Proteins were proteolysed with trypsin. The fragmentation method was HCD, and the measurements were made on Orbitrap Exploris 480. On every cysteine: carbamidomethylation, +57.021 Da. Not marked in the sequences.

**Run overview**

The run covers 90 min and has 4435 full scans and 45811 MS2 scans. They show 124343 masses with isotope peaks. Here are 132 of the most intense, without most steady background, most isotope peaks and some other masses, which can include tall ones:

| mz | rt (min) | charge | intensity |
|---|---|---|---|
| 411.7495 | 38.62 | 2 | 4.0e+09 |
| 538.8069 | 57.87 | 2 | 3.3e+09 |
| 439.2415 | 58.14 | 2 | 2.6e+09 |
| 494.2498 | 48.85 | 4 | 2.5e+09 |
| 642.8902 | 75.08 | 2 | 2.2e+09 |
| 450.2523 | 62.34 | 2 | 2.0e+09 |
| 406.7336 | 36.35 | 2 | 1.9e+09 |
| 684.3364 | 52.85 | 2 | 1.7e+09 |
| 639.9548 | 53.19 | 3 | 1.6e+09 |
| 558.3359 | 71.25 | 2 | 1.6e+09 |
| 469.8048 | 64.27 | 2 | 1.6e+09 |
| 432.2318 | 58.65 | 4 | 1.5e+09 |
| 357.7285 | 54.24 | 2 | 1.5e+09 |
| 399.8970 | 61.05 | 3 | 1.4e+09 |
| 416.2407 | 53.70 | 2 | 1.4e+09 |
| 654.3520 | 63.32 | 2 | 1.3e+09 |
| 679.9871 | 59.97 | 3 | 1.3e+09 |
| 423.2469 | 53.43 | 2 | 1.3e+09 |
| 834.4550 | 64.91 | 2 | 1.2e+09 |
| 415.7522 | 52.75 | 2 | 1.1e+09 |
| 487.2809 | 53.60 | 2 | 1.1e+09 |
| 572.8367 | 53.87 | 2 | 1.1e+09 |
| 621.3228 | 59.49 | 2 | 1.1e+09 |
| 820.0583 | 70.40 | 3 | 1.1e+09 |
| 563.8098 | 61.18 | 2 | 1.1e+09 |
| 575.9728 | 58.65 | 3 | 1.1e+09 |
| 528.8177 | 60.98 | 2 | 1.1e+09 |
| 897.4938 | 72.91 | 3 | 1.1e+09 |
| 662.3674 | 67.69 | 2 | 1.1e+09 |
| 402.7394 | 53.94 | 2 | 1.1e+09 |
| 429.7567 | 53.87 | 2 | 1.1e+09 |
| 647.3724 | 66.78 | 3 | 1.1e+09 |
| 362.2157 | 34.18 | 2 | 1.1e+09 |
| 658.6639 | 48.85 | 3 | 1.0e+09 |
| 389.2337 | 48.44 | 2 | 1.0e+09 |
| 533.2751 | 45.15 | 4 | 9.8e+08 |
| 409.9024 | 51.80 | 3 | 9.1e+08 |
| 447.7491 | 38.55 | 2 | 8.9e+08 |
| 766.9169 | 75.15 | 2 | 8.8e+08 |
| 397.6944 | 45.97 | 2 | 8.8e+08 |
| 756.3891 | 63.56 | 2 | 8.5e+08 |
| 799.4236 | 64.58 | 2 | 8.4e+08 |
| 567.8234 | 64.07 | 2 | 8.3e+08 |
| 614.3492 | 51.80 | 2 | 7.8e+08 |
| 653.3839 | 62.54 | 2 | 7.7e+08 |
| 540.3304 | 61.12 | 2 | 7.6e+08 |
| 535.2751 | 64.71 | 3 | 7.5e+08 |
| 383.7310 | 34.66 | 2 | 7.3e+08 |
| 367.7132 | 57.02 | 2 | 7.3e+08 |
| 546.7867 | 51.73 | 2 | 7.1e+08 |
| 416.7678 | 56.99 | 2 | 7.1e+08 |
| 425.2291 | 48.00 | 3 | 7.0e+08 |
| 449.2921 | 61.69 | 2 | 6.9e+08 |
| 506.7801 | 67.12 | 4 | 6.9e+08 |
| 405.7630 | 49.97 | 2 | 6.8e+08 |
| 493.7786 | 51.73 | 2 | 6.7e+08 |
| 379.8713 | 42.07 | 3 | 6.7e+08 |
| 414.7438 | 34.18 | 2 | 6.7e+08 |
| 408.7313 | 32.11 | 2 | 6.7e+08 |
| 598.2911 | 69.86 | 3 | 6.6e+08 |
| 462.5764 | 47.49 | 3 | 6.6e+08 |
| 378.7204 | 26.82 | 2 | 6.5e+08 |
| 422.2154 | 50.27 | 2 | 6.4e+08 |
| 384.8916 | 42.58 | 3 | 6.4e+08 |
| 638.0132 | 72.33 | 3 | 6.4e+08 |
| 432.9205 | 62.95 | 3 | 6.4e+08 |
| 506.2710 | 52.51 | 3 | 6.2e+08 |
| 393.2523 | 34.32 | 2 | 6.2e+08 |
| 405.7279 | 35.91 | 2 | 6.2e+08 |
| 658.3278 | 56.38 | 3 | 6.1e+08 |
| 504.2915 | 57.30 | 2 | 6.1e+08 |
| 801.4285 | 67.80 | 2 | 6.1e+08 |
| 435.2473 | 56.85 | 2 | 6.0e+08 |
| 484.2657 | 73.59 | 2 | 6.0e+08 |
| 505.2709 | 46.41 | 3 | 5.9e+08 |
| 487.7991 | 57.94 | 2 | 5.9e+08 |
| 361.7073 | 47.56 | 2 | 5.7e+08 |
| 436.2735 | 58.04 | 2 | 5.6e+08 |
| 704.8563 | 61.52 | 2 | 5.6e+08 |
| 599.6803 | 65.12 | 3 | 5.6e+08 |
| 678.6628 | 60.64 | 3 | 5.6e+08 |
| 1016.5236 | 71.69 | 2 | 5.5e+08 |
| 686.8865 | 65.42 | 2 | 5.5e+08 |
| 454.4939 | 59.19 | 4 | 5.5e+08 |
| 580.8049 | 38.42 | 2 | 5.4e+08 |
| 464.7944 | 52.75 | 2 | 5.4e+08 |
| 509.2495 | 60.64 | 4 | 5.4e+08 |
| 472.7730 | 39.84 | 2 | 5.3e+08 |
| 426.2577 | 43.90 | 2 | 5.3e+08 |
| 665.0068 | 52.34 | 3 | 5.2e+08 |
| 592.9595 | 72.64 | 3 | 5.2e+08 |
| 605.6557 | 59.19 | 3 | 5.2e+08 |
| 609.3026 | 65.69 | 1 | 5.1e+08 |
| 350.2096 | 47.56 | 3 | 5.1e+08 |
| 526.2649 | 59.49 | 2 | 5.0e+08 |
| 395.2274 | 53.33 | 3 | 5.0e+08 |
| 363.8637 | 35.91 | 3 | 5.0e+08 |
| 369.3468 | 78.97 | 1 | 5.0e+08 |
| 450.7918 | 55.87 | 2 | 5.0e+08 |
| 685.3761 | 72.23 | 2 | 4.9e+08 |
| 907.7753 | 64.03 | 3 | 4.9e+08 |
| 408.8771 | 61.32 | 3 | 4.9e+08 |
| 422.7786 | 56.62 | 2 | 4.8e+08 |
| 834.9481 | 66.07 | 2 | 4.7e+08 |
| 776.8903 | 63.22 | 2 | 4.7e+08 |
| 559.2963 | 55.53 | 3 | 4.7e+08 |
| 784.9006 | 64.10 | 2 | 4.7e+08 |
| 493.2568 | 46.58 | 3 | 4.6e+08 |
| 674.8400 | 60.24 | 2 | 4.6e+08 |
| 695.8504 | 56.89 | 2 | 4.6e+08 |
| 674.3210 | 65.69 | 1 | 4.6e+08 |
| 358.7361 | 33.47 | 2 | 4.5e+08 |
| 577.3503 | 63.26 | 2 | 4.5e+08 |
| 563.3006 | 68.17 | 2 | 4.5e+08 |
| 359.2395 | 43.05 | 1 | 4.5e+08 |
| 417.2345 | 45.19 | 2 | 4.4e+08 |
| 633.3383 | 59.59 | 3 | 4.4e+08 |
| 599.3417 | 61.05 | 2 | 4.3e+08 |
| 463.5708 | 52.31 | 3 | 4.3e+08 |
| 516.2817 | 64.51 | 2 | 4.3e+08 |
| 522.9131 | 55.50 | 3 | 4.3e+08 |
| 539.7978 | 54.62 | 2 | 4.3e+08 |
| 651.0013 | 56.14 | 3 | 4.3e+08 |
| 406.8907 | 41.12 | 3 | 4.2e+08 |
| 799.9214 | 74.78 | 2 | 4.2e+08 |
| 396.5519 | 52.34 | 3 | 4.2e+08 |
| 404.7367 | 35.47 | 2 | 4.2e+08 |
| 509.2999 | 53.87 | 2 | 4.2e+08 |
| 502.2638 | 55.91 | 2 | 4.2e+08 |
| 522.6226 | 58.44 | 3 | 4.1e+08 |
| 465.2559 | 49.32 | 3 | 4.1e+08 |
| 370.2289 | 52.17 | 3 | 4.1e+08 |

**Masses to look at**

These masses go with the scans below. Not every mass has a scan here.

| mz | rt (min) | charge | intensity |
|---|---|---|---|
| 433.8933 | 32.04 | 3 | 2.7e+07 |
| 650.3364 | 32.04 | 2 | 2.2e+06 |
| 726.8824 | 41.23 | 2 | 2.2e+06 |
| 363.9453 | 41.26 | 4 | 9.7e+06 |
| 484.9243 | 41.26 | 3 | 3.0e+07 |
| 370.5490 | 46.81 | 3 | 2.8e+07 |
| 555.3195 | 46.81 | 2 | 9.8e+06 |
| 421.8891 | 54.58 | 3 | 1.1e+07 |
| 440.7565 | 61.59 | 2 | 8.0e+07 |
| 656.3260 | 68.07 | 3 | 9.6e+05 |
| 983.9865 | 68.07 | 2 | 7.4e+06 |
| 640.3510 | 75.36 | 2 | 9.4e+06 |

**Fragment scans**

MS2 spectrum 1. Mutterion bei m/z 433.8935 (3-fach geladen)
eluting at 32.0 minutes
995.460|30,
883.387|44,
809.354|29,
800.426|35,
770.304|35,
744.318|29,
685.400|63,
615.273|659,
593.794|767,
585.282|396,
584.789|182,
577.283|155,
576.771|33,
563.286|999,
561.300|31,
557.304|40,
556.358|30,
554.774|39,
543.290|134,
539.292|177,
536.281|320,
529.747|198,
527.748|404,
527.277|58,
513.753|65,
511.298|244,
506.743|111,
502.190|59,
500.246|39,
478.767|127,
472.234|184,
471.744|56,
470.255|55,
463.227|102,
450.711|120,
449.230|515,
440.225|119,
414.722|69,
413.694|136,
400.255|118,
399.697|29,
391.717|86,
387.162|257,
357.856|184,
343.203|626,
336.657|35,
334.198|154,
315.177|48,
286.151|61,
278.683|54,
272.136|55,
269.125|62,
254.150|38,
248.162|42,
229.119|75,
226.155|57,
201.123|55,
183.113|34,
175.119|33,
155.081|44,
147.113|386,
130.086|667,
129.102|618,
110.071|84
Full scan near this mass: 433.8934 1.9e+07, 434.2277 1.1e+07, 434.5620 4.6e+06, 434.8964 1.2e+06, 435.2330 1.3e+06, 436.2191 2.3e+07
Assignments: y(1)-H2O (129.102); y(1)-NH3 (130.086); y(1) (147.113); internal PG (155.081); a(2) (201.123); b(2) (229.119); internal PGV (254.150); internal DR (272.136); y(5)^2 (278.683); internal ER (286.151); y(6)-H2O^2 (334.198); y(6)^2 (343.203); y(9)^3 (357.856); internal DDR (387.162); y(4) (400.255); internal ERPG (440.225); b(7)^2 (450.711); y(8)-NH3^2 (470.255); y(8)^2 (478.767); b(4) (500.246); internal DDRD (502.190); y(9)-H2O^2 (527.277); b(9)^2 (527.748); y(9)^2 (536.281); y(5) (556.358); b(10)^2 (577.283); y(10)-H2O^2 (584.789); y(10)-NH3^2 (585.282); y(10)^2 (593.794); b(5) (615.273); y(6) (685.400); b(6) (744.318); y(7) (800.426); b(7)-NH3 (883.387)
First choice: LDDRDERPGVK (firm)

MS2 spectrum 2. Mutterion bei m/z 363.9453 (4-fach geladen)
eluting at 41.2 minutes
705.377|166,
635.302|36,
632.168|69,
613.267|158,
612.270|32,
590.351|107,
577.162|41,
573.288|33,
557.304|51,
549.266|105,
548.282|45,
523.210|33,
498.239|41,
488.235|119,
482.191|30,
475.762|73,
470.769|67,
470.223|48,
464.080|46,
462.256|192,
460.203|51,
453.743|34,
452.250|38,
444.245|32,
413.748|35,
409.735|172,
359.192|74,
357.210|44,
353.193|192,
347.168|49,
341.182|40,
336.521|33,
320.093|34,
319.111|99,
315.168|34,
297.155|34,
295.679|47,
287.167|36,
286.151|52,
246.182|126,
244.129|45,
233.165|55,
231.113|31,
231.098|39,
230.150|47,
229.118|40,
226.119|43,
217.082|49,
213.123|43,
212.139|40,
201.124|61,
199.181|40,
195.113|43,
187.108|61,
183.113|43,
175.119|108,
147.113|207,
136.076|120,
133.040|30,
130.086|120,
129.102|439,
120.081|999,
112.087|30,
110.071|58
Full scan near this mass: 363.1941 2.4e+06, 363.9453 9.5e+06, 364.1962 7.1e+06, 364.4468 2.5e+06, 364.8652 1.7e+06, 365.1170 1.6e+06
Assignments: F immonium (120.081); y(1)-H2O (129.102); y(1)-NH3 (130.086); y(1) (147.113); internal LD-CO (201.124); b(2)-H2O (212.139); b(2)-NH3 (213.123); internal SE (217.082); internal LD (229.118); b(2) (230.150); internal TE (231.098); internal DK (244.129); y(2) (246.182); y(5)-NH3^2 (287.167); y(5)^2 (295.679); b(3)-H2O (341.182); y(6)^2 (353.193); y(3)-H2O (357.210); b(3) (359.192); y(7)^2 (409.735); y(4)-H2O (444.245); internal DKSE (460.203); y(4) (462.256); b(4)-H2O (470.223); b(4) (488.235); y(5) (590.351); b(5) (635.302); y(6) (705.377)
First choice: KTEEFLDKSEVK (firm)

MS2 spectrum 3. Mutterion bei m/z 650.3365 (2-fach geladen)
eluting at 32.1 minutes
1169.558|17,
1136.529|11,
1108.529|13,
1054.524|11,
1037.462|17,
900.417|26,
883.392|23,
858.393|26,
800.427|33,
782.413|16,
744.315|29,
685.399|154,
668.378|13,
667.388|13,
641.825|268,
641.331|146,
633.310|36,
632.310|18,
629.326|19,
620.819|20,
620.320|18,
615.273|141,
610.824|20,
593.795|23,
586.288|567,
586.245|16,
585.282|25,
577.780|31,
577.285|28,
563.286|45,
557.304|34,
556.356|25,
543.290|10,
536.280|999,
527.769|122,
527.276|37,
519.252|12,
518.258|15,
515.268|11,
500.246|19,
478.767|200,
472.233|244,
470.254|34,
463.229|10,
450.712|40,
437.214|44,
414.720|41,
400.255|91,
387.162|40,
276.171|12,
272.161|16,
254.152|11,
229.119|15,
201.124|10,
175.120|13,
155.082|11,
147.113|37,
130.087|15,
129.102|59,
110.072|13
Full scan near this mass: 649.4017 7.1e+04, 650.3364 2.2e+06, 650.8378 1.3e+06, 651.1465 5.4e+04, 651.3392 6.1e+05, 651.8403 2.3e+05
Same neutral mass as scan 1, at another charge and at about the same time. Shared peaks include scan 1's y(1), y(4), y(5), y(6), y(7), y(8)^2, y(9)^2 and y(10)^2.
Assignments: y(1)-H2O (129.102); y(1)-NH3 (130.087); y(1) (147.113); internal PG (155.082); a(2) (201.124); b(2) (229.119); internal PGV (254.152); internal DDR (387.162); y(4) (400.255); b(7)^2 (450.712); y(8)-NH3^2 (470.254); y(8)^2 (478.767); b(4) (500.246); y(9)-H2O^2 (527.276); y(9)-NH3^2 (527.769); y(9)^2 (536.280); y(5) (556.356); b(10)^2 (577.285); y(10)-NH3^2 (585.282); y(10)^2 (593.795); b(5) (615.273); precursor-H2O^2 (641.331); precursor-NH3^2 (641.825); y(6)-H2O (667.388); y(6)-NH3 (668.378); y(6) (685.399); b(6) (744.315); y(7)-H2O (782.413); y(7) (800.427); b(7)-NH3 (883.392); b(7) (900.417); b(9)-NH3 (1037.462); y(9)-NH3 (1054.524); b(10)-NH3 (1136.529); y(10)-NH3 (1169.558)
First choice: LDDRDERPGVK (firm)

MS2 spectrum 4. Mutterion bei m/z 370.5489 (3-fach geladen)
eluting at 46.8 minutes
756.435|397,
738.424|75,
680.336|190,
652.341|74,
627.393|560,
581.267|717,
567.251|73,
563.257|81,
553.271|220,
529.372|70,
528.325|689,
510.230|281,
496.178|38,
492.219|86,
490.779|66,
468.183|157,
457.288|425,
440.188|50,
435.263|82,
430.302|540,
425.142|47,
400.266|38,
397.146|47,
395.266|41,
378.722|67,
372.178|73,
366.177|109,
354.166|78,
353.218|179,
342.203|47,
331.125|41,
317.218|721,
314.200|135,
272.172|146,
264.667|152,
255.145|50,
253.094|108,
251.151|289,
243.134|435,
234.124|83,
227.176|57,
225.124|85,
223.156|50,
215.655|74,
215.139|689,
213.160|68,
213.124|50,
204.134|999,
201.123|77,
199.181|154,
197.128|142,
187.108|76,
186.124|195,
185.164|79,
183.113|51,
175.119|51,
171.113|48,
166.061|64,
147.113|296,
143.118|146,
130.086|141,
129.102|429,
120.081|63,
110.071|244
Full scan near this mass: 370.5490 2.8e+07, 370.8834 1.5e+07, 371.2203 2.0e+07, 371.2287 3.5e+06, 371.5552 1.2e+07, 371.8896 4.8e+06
Assignments: H immonium (110.071); y(1)-H2O (129.102); y(1)-NH3 (130.086); internal AV-CO (143.118); y(1) (147.113); internal AV (171.113); internal VL-CO (185.164); y(2)-H2O (186.124); y(2)-NH3 (187.108); internal LL-CO (199.181); y(2) (204.134); internal VL (213.160); y(4)^2 (215.655); a(2) (223.156); internal LL (227.176); b(2) (251.151); internal HD (253.094); y(3) (317.218); internal DSGA (331.125); b(3) (366.177); internal HDSG (397.146); y(4) (430.302); b(5)-H2O (492.219); b(5) (510.230); y(5) (529.372); a(6) (553.271); b(6)-H2O (563.257); b(6) (581.267); a(7) (652.341); b(7) (680.336)
First choice: LHDSGAVLLGK (firm)
Probably mixed in: LEIEVAGKPR, 3+, precursor 371.22. Ions: y(1) (175.119); b(2) (243.134); y(2) (272.172); y(3) (400.266); y(4) (457.288); y(5) (528.325); y(6) (627.393); y(7) (756.435)

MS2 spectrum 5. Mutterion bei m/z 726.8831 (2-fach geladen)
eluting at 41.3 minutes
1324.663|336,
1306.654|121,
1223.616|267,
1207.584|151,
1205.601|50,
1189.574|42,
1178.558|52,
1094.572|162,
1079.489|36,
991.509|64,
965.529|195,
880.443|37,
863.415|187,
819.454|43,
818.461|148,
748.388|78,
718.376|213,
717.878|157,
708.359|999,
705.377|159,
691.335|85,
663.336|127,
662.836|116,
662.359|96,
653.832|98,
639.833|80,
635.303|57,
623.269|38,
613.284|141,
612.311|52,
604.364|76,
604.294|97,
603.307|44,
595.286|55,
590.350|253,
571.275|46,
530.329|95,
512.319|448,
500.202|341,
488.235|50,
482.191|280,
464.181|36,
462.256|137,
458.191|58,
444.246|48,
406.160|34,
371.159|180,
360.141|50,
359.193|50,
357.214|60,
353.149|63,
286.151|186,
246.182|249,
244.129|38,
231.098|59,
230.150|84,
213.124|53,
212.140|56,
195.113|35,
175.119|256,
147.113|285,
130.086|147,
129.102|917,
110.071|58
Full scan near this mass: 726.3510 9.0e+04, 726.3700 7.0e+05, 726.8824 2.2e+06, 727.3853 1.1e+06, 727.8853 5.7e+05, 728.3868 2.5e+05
Same neutral mass as scan 2, in a different charge state and at about the same time. Recurring here: scan 2's b(3), b(4), b(5), y(1), y(2), y(4), y(5) and y(6).
Assignments: y(1)-H2O (129.102); y(1)-NH3 (130.086); y(1) (147.113); b(2)-H2O (212.140); b(2)-NH3 (213.124); b(2) (230.150); internal TE (231.098); internal DK (244.129); y(2) (246.182); y(3)-H2O (357.214); b(3) (359.193); internal TEE (360.141); internal EEF (406.160); y(4)-H2O (444.246); y(4) (462.256); b(4) (488.235); y(5) (590.350); b(10)-H2O^2 (595.286); y(10)-H2O^2 (603.307); b(10)^2 (604.294); y(10)^2 (612.311); b(5) (635.303); b(11)^2 (653.832); y(11)^2 (662.836); y(11)^2 iso1 (663.336); y(6) (705.377); precursor-H2O^2 (717.878); precursor-NH3^2 (718.376); b(6) (748.388); y(7) (818.461); b(7) (863.415); y(8) (965.529); b(8) (991.509); y(9) (1094.572); b(10)-H2O (1189.574); y(10)-H2O (1205.601); b(10) (1207.584); y(10) (1223.616); b(11) (1306.654); y(11) (1324.663)
First choice: KTEEFLDKSEVK (firm)

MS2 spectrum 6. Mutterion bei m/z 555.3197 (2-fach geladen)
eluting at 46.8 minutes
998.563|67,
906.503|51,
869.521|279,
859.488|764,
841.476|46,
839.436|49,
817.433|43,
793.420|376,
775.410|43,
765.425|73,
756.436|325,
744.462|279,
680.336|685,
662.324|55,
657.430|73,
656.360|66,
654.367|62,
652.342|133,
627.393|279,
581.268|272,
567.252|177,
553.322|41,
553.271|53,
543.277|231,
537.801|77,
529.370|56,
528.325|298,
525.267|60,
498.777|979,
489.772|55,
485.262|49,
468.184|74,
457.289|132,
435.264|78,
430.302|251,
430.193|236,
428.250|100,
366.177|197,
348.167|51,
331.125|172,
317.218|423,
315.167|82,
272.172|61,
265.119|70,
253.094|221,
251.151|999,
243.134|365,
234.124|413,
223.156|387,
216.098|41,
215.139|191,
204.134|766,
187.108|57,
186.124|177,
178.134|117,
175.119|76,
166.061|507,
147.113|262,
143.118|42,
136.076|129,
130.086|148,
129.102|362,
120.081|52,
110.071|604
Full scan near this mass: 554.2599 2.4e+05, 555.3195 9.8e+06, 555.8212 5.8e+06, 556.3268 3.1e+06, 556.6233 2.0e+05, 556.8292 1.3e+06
Same neutral mass as scan 4, in a different charge state and at about the same time. The peaks in common include that scan's b(3), b(6), b(7), y(1), y(2), y(3), y(4) and y(5).
Assignments: H immonium (110.071); y(1)-H2O (129.102); y(1)-NH3 (130.086); y(1) (147.113); y(2)-H2O (186.124); y(2)-NH3 (187.108); y(2) (204.134); internal SGA (216.098); a(2) (223.156); b(2) (251.151); internal HD (253.094); internal SGAV (315.167); y(3) (317.218); internal DSGA (331.125); b(3)-H2O (348.167); b(3) (366.177); y(4) (430.302); y(10)-H2O^2 (489.772); y(10)^2 (498.777); y(5) (529.370); a(6) (553.271); b(6) (581.268); a(7) (652.342); y(7) (657.430); b(7)-H2O (662.324); b(7) (680.336); y(8) (744.462); a(8) (765.425); b(8)-H2O (775.410); b(8) (793.420); y(9)-H2O (841.476); y(9) (859.488); b(9) (906.503)
First choice: LHDSGAVLLGK (firm)

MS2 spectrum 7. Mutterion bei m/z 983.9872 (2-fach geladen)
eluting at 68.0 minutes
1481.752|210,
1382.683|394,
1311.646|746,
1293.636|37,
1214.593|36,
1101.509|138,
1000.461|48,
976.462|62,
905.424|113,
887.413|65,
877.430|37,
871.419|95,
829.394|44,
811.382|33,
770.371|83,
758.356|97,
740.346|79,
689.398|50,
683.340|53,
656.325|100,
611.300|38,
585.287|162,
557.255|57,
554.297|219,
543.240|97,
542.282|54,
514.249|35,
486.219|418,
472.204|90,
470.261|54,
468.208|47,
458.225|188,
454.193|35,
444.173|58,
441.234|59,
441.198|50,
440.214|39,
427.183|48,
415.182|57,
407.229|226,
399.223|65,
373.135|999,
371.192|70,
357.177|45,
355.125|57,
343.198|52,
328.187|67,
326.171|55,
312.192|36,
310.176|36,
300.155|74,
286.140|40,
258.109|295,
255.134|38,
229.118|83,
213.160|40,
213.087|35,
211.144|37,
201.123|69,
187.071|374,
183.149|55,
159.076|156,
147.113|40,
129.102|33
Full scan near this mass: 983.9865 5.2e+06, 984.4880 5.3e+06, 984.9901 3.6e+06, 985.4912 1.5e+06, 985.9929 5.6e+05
Assignments: y(1)-H2O (129.102); y(1) (147.113); a(2) (159.076); internal PI-CO (183.149); b(2) (187.071); internal DI-CO (201.123); internal PI (211.144); internal IV (213.160); internal DI (229.118); b(3) (258.109); internal ADI (300.155); y(2) (310.176); internal PIT (312.192); internal DIV (328.187); b(4)-H2O (355.125); internal AADI (371.192); b(4) (373.135); internal ADIV (399.223); y(3) (407.229); internal PITE (441.234); a(5) (458.225); b(5)-H2O (468.208); b(5) (486.219); internal PITET (542.282); y(4) (554.297); b(6) (585.287); b(7) (656.325); y(5) (683.340); y(6) (770.371); y(7) (871.419); y(8) (1000.461); y(9) (1101.509); y(10) (1214.593); y(11)-H2O (1293.636); y(11) (1311.646); y(12) (1382.683); y(13) (1481.752)
First choice: DAADIVAPITETSEFPYK (firm)

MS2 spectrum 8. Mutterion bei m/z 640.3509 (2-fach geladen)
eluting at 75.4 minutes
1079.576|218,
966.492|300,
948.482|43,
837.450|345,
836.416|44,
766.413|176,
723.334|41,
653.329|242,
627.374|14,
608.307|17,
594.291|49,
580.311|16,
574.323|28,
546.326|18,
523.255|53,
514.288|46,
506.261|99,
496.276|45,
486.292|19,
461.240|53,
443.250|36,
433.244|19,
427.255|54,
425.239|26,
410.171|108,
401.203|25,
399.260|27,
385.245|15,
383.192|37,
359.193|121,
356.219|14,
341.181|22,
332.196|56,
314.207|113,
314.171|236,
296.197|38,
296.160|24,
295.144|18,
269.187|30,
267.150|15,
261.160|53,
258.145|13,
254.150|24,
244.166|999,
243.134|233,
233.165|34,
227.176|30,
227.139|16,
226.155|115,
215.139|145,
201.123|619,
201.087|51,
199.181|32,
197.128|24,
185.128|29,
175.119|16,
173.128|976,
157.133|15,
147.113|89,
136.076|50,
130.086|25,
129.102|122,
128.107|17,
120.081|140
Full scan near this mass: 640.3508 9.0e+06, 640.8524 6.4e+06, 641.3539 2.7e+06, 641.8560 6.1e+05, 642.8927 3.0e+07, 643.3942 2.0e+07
Assignments: F immonium (120.081); y(1)-H2O (129.102); y(1)-NH3 (130.086); y(1) (147.113); internal AL-CO (157.133); a(2) (173.128); internal AL (185.128); internal LL-CO (199.181); internal EA (201.087); b(2) (201.123); internal LE-CO (215.139); y(2)-H2O (226.155); y(2)-NH3 (227.139); internal LL (227.176); internal LF-CO (233.165); internal LE (243.134); y(2) (244.166); internal LF (261.160); internal FF-CO (267.150); internal FF (295.144); internal LEA-H2O (296.160); b(3)-H2O (296.197); internal LEA (314.171); b(3) (314.207); internal ALF (332.196); y(3)-H2O (341.181); internal LLE (356.219); y(3) (359.193); internal FFD (410.171); b(4)-H2O (425.239); internal LLEA (427.255); b(4) (443.250); internal EALF (461.240); a(5) (486.292); b(5)-H2O (496.276); y(4) (506.261); b(5) (514.288); internal LFFD (523.255); b(6) (627.374); y(5) (653.329); y(6) (766.413); y(7) (837.450); y(8)-H2O (948.482); y(8) (966.492); y(9) (1079.576)
First choice: SLLEALFFDPK (firm)

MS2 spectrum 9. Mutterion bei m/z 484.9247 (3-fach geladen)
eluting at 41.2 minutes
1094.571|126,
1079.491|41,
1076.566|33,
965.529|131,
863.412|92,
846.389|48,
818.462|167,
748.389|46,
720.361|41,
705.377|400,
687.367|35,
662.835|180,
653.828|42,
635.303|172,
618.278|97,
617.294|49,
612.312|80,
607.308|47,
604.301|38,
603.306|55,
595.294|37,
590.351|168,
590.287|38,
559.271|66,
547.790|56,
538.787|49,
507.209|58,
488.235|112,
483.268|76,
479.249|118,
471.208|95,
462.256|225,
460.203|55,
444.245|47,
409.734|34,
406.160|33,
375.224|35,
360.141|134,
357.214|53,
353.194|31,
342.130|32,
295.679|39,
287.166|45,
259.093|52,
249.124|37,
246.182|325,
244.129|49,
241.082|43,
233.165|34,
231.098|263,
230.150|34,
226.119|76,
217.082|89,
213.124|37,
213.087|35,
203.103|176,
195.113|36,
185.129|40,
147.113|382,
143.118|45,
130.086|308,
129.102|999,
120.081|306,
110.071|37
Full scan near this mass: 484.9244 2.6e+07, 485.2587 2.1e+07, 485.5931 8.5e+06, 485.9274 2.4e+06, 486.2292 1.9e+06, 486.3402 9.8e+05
The same neutral mass as scan 2, in a different charge state and at about the same time. The peaks in common include that scan's y(1), y(2), y(4), y(5), y(5)^2, y(6), y(6)^2 and y(7)^2.
Assignments: F immonium (120.081); y(1)-H2O (129.102); y(1)-NH3 (130.086); y(1) (147.113); internal TE-CO (203.103); internal TE-H2O (213.087); b(2)-NH3 (213.124); internal SE (217.082); b(2) (230.150); internal TE (231.098); internal EE-H2O (241.082); internal DK (244.129); y(2) (246.182); internal EE (259.093); y(5)-NH3^2 (287.166); y(5)^2 (295.679); internal TEE-H2O (342.130); y(6)^2 (353.194); y(3)-H2O (357.214); internal TEE (360.141); y(3) (375.224); internal EEF (406.160); y(7)^2 (409.734); y(4)-H2O (444.245); internal DKSE (460.203); y(4) (462.256); b(4)-NH3 (471.208); precursor-NH3^3 (479.249); y(8)^2 (483.268); b(4) (488.235); internal TEEF (507.209); y(9)-H2O^2 (538.787); y(9)^2 (547.790); y(5) (590.351); b(10)-H2O^2 (595.294); y(10)-H2O^2 (603.306); b(10)^2 (604.301); a(5) (607.308); y(10)^2 (612.312); b(5)-H2O (617.294); b(5)-NH3 (618.278); b(5) (635.303); b(11)^2 (653.828); y(11)^2 (662.835); y(6)-H2O (687.367); y(6) (705.377); b(6) (748.389); y(7) (818.462); b(7)-NH3 (846.389); b(7) (863.412); y(8) (965.529); y(9)-H2O (1076.566); y(9) (1094.571)
First choice: KTEEFLDKSEVK (firm)

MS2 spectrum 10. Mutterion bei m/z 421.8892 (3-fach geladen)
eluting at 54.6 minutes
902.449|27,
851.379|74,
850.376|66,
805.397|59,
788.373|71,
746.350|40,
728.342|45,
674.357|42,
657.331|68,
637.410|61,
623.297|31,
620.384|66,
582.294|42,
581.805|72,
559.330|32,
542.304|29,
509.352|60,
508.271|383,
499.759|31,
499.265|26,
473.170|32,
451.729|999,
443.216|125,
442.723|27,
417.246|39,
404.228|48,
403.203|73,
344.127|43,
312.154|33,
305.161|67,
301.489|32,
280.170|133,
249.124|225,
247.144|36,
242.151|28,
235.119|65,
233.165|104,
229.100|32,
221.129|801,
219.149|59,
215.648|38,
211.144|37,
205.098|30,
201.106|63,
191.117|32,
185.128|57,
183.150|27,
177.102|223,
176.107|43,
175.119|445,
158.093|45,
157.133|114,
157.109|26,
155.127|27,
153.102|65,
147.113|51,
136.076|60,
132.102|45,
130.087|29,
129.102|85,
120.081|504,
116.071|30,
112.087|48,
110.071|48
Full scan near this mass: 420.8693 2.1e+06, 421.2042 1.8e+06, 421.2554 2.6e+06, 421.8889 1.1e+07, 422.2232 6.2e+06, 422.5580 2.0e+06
Assignments: R-NH3 immonium (112.087); F immonium (120.081); y(1)-H2O (157.109); y(1)-NH3 (158.093); y(1) (175.119); internal LP-CO (183.150); internal PM-CO (201.106); internal LP (211.144); y(3)^2 (215.648); a(2) (221.129); internal PM (229.100); b(2) (249.124); y(4)^2 (280.170); y(7)^3 (301.489); internal PMD (344.127); y(6)^2 (403.203); y(7)-H2O^2 (442.723); y(7)-NH3^2 (443.216); y(7)^2 (451.729); internal PMDE (473.170); y(8)-H2O^2 (499.265); y(8)-NH3^2 (499.759); y(8)^2 (508.271); y(4)-NH3 (542.304); y(4) (559.330); y(9)^2 (581.805); y(5)-NH3 (657.331); y(5) (674.357); internal PMDEVR (728.342); y(6)-NH3 (788.373); y(6) (805.397); y(7) (902.449)
First choice: TFLPMDEVRR (firm)

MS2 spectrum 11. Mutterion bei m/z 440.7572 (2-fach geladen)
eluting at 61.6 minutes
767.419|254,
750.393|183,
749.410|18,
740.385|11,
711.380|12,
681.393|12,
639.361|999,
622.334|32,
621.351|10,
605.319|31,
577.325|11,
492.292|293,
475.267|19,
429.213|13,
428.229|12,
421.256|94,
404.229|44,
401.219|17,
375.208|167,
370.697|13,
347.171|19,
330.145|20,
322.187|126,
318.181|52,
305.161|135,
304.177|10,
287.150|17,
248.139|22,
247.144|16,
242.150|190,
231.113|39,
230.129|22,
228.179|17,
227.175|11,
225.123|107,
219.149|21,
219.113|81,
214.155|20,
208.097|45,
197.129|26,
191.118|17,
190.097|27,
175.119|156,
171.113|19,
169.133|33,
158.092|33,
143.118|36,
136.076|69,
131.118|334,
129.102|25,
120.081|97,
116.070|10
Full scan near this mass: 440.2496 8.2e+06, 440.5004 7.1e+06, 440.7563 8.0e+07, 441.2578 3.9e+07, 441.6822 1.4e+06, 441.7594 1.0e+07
Assignments: F immonium (120.081); internal AV-CO (143.118); y(1)-NH3 (158.092); internal AV (171.113); y(1) (175.119); internal FA-CO (191.118); a(2) (214.155); internal FA (219.113); internal VF-CO (219.149); b(2)-NH3 (225.123); b(2) (242.150); internal VF (247.144); y(2)-H2O (304.177); y(2)-NH3 (305.161); internal FAV (318.181); y(2) (322.187); internal QFA (347.171); y(3)-NH3 (404.229); y(3) (421.256); y(4)-NH3 (475.267); y(4) (492.292); y(5)-NH3 (622.334); y(5) (639.361); y(6)-NH3 (750.393); y(6) (767.419)
First choice: IQFAVFR (firm)

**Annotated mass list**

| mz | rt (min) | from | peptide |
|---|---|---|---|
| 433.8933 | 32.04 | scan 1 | LDDRDERPGVK |
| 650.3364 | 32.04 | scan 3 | LDDRDERPGVK |
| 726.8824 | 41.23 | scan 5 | KTEEFLDKSEVK |
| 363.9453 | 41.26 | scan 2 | KTEEFLDKSEVK |
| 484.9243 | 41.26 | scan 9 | KTEEFLDKSEVK |
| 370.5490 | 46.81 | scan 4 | LHDSGAVLLGK |
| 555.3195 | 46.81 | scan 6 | LHDSGAVLLGK |
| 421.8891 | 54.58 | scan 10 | TFLPMDEVRR |
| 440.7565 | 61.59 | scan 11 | IQFAVFR |
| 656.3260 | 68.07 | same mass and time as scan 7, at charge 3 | DAADIVAPITETSEFPYK |
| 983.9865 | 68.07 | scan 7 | DAADIVAPITETSEFPYK |
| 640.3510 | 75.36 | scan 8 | SLLEALFFDPK |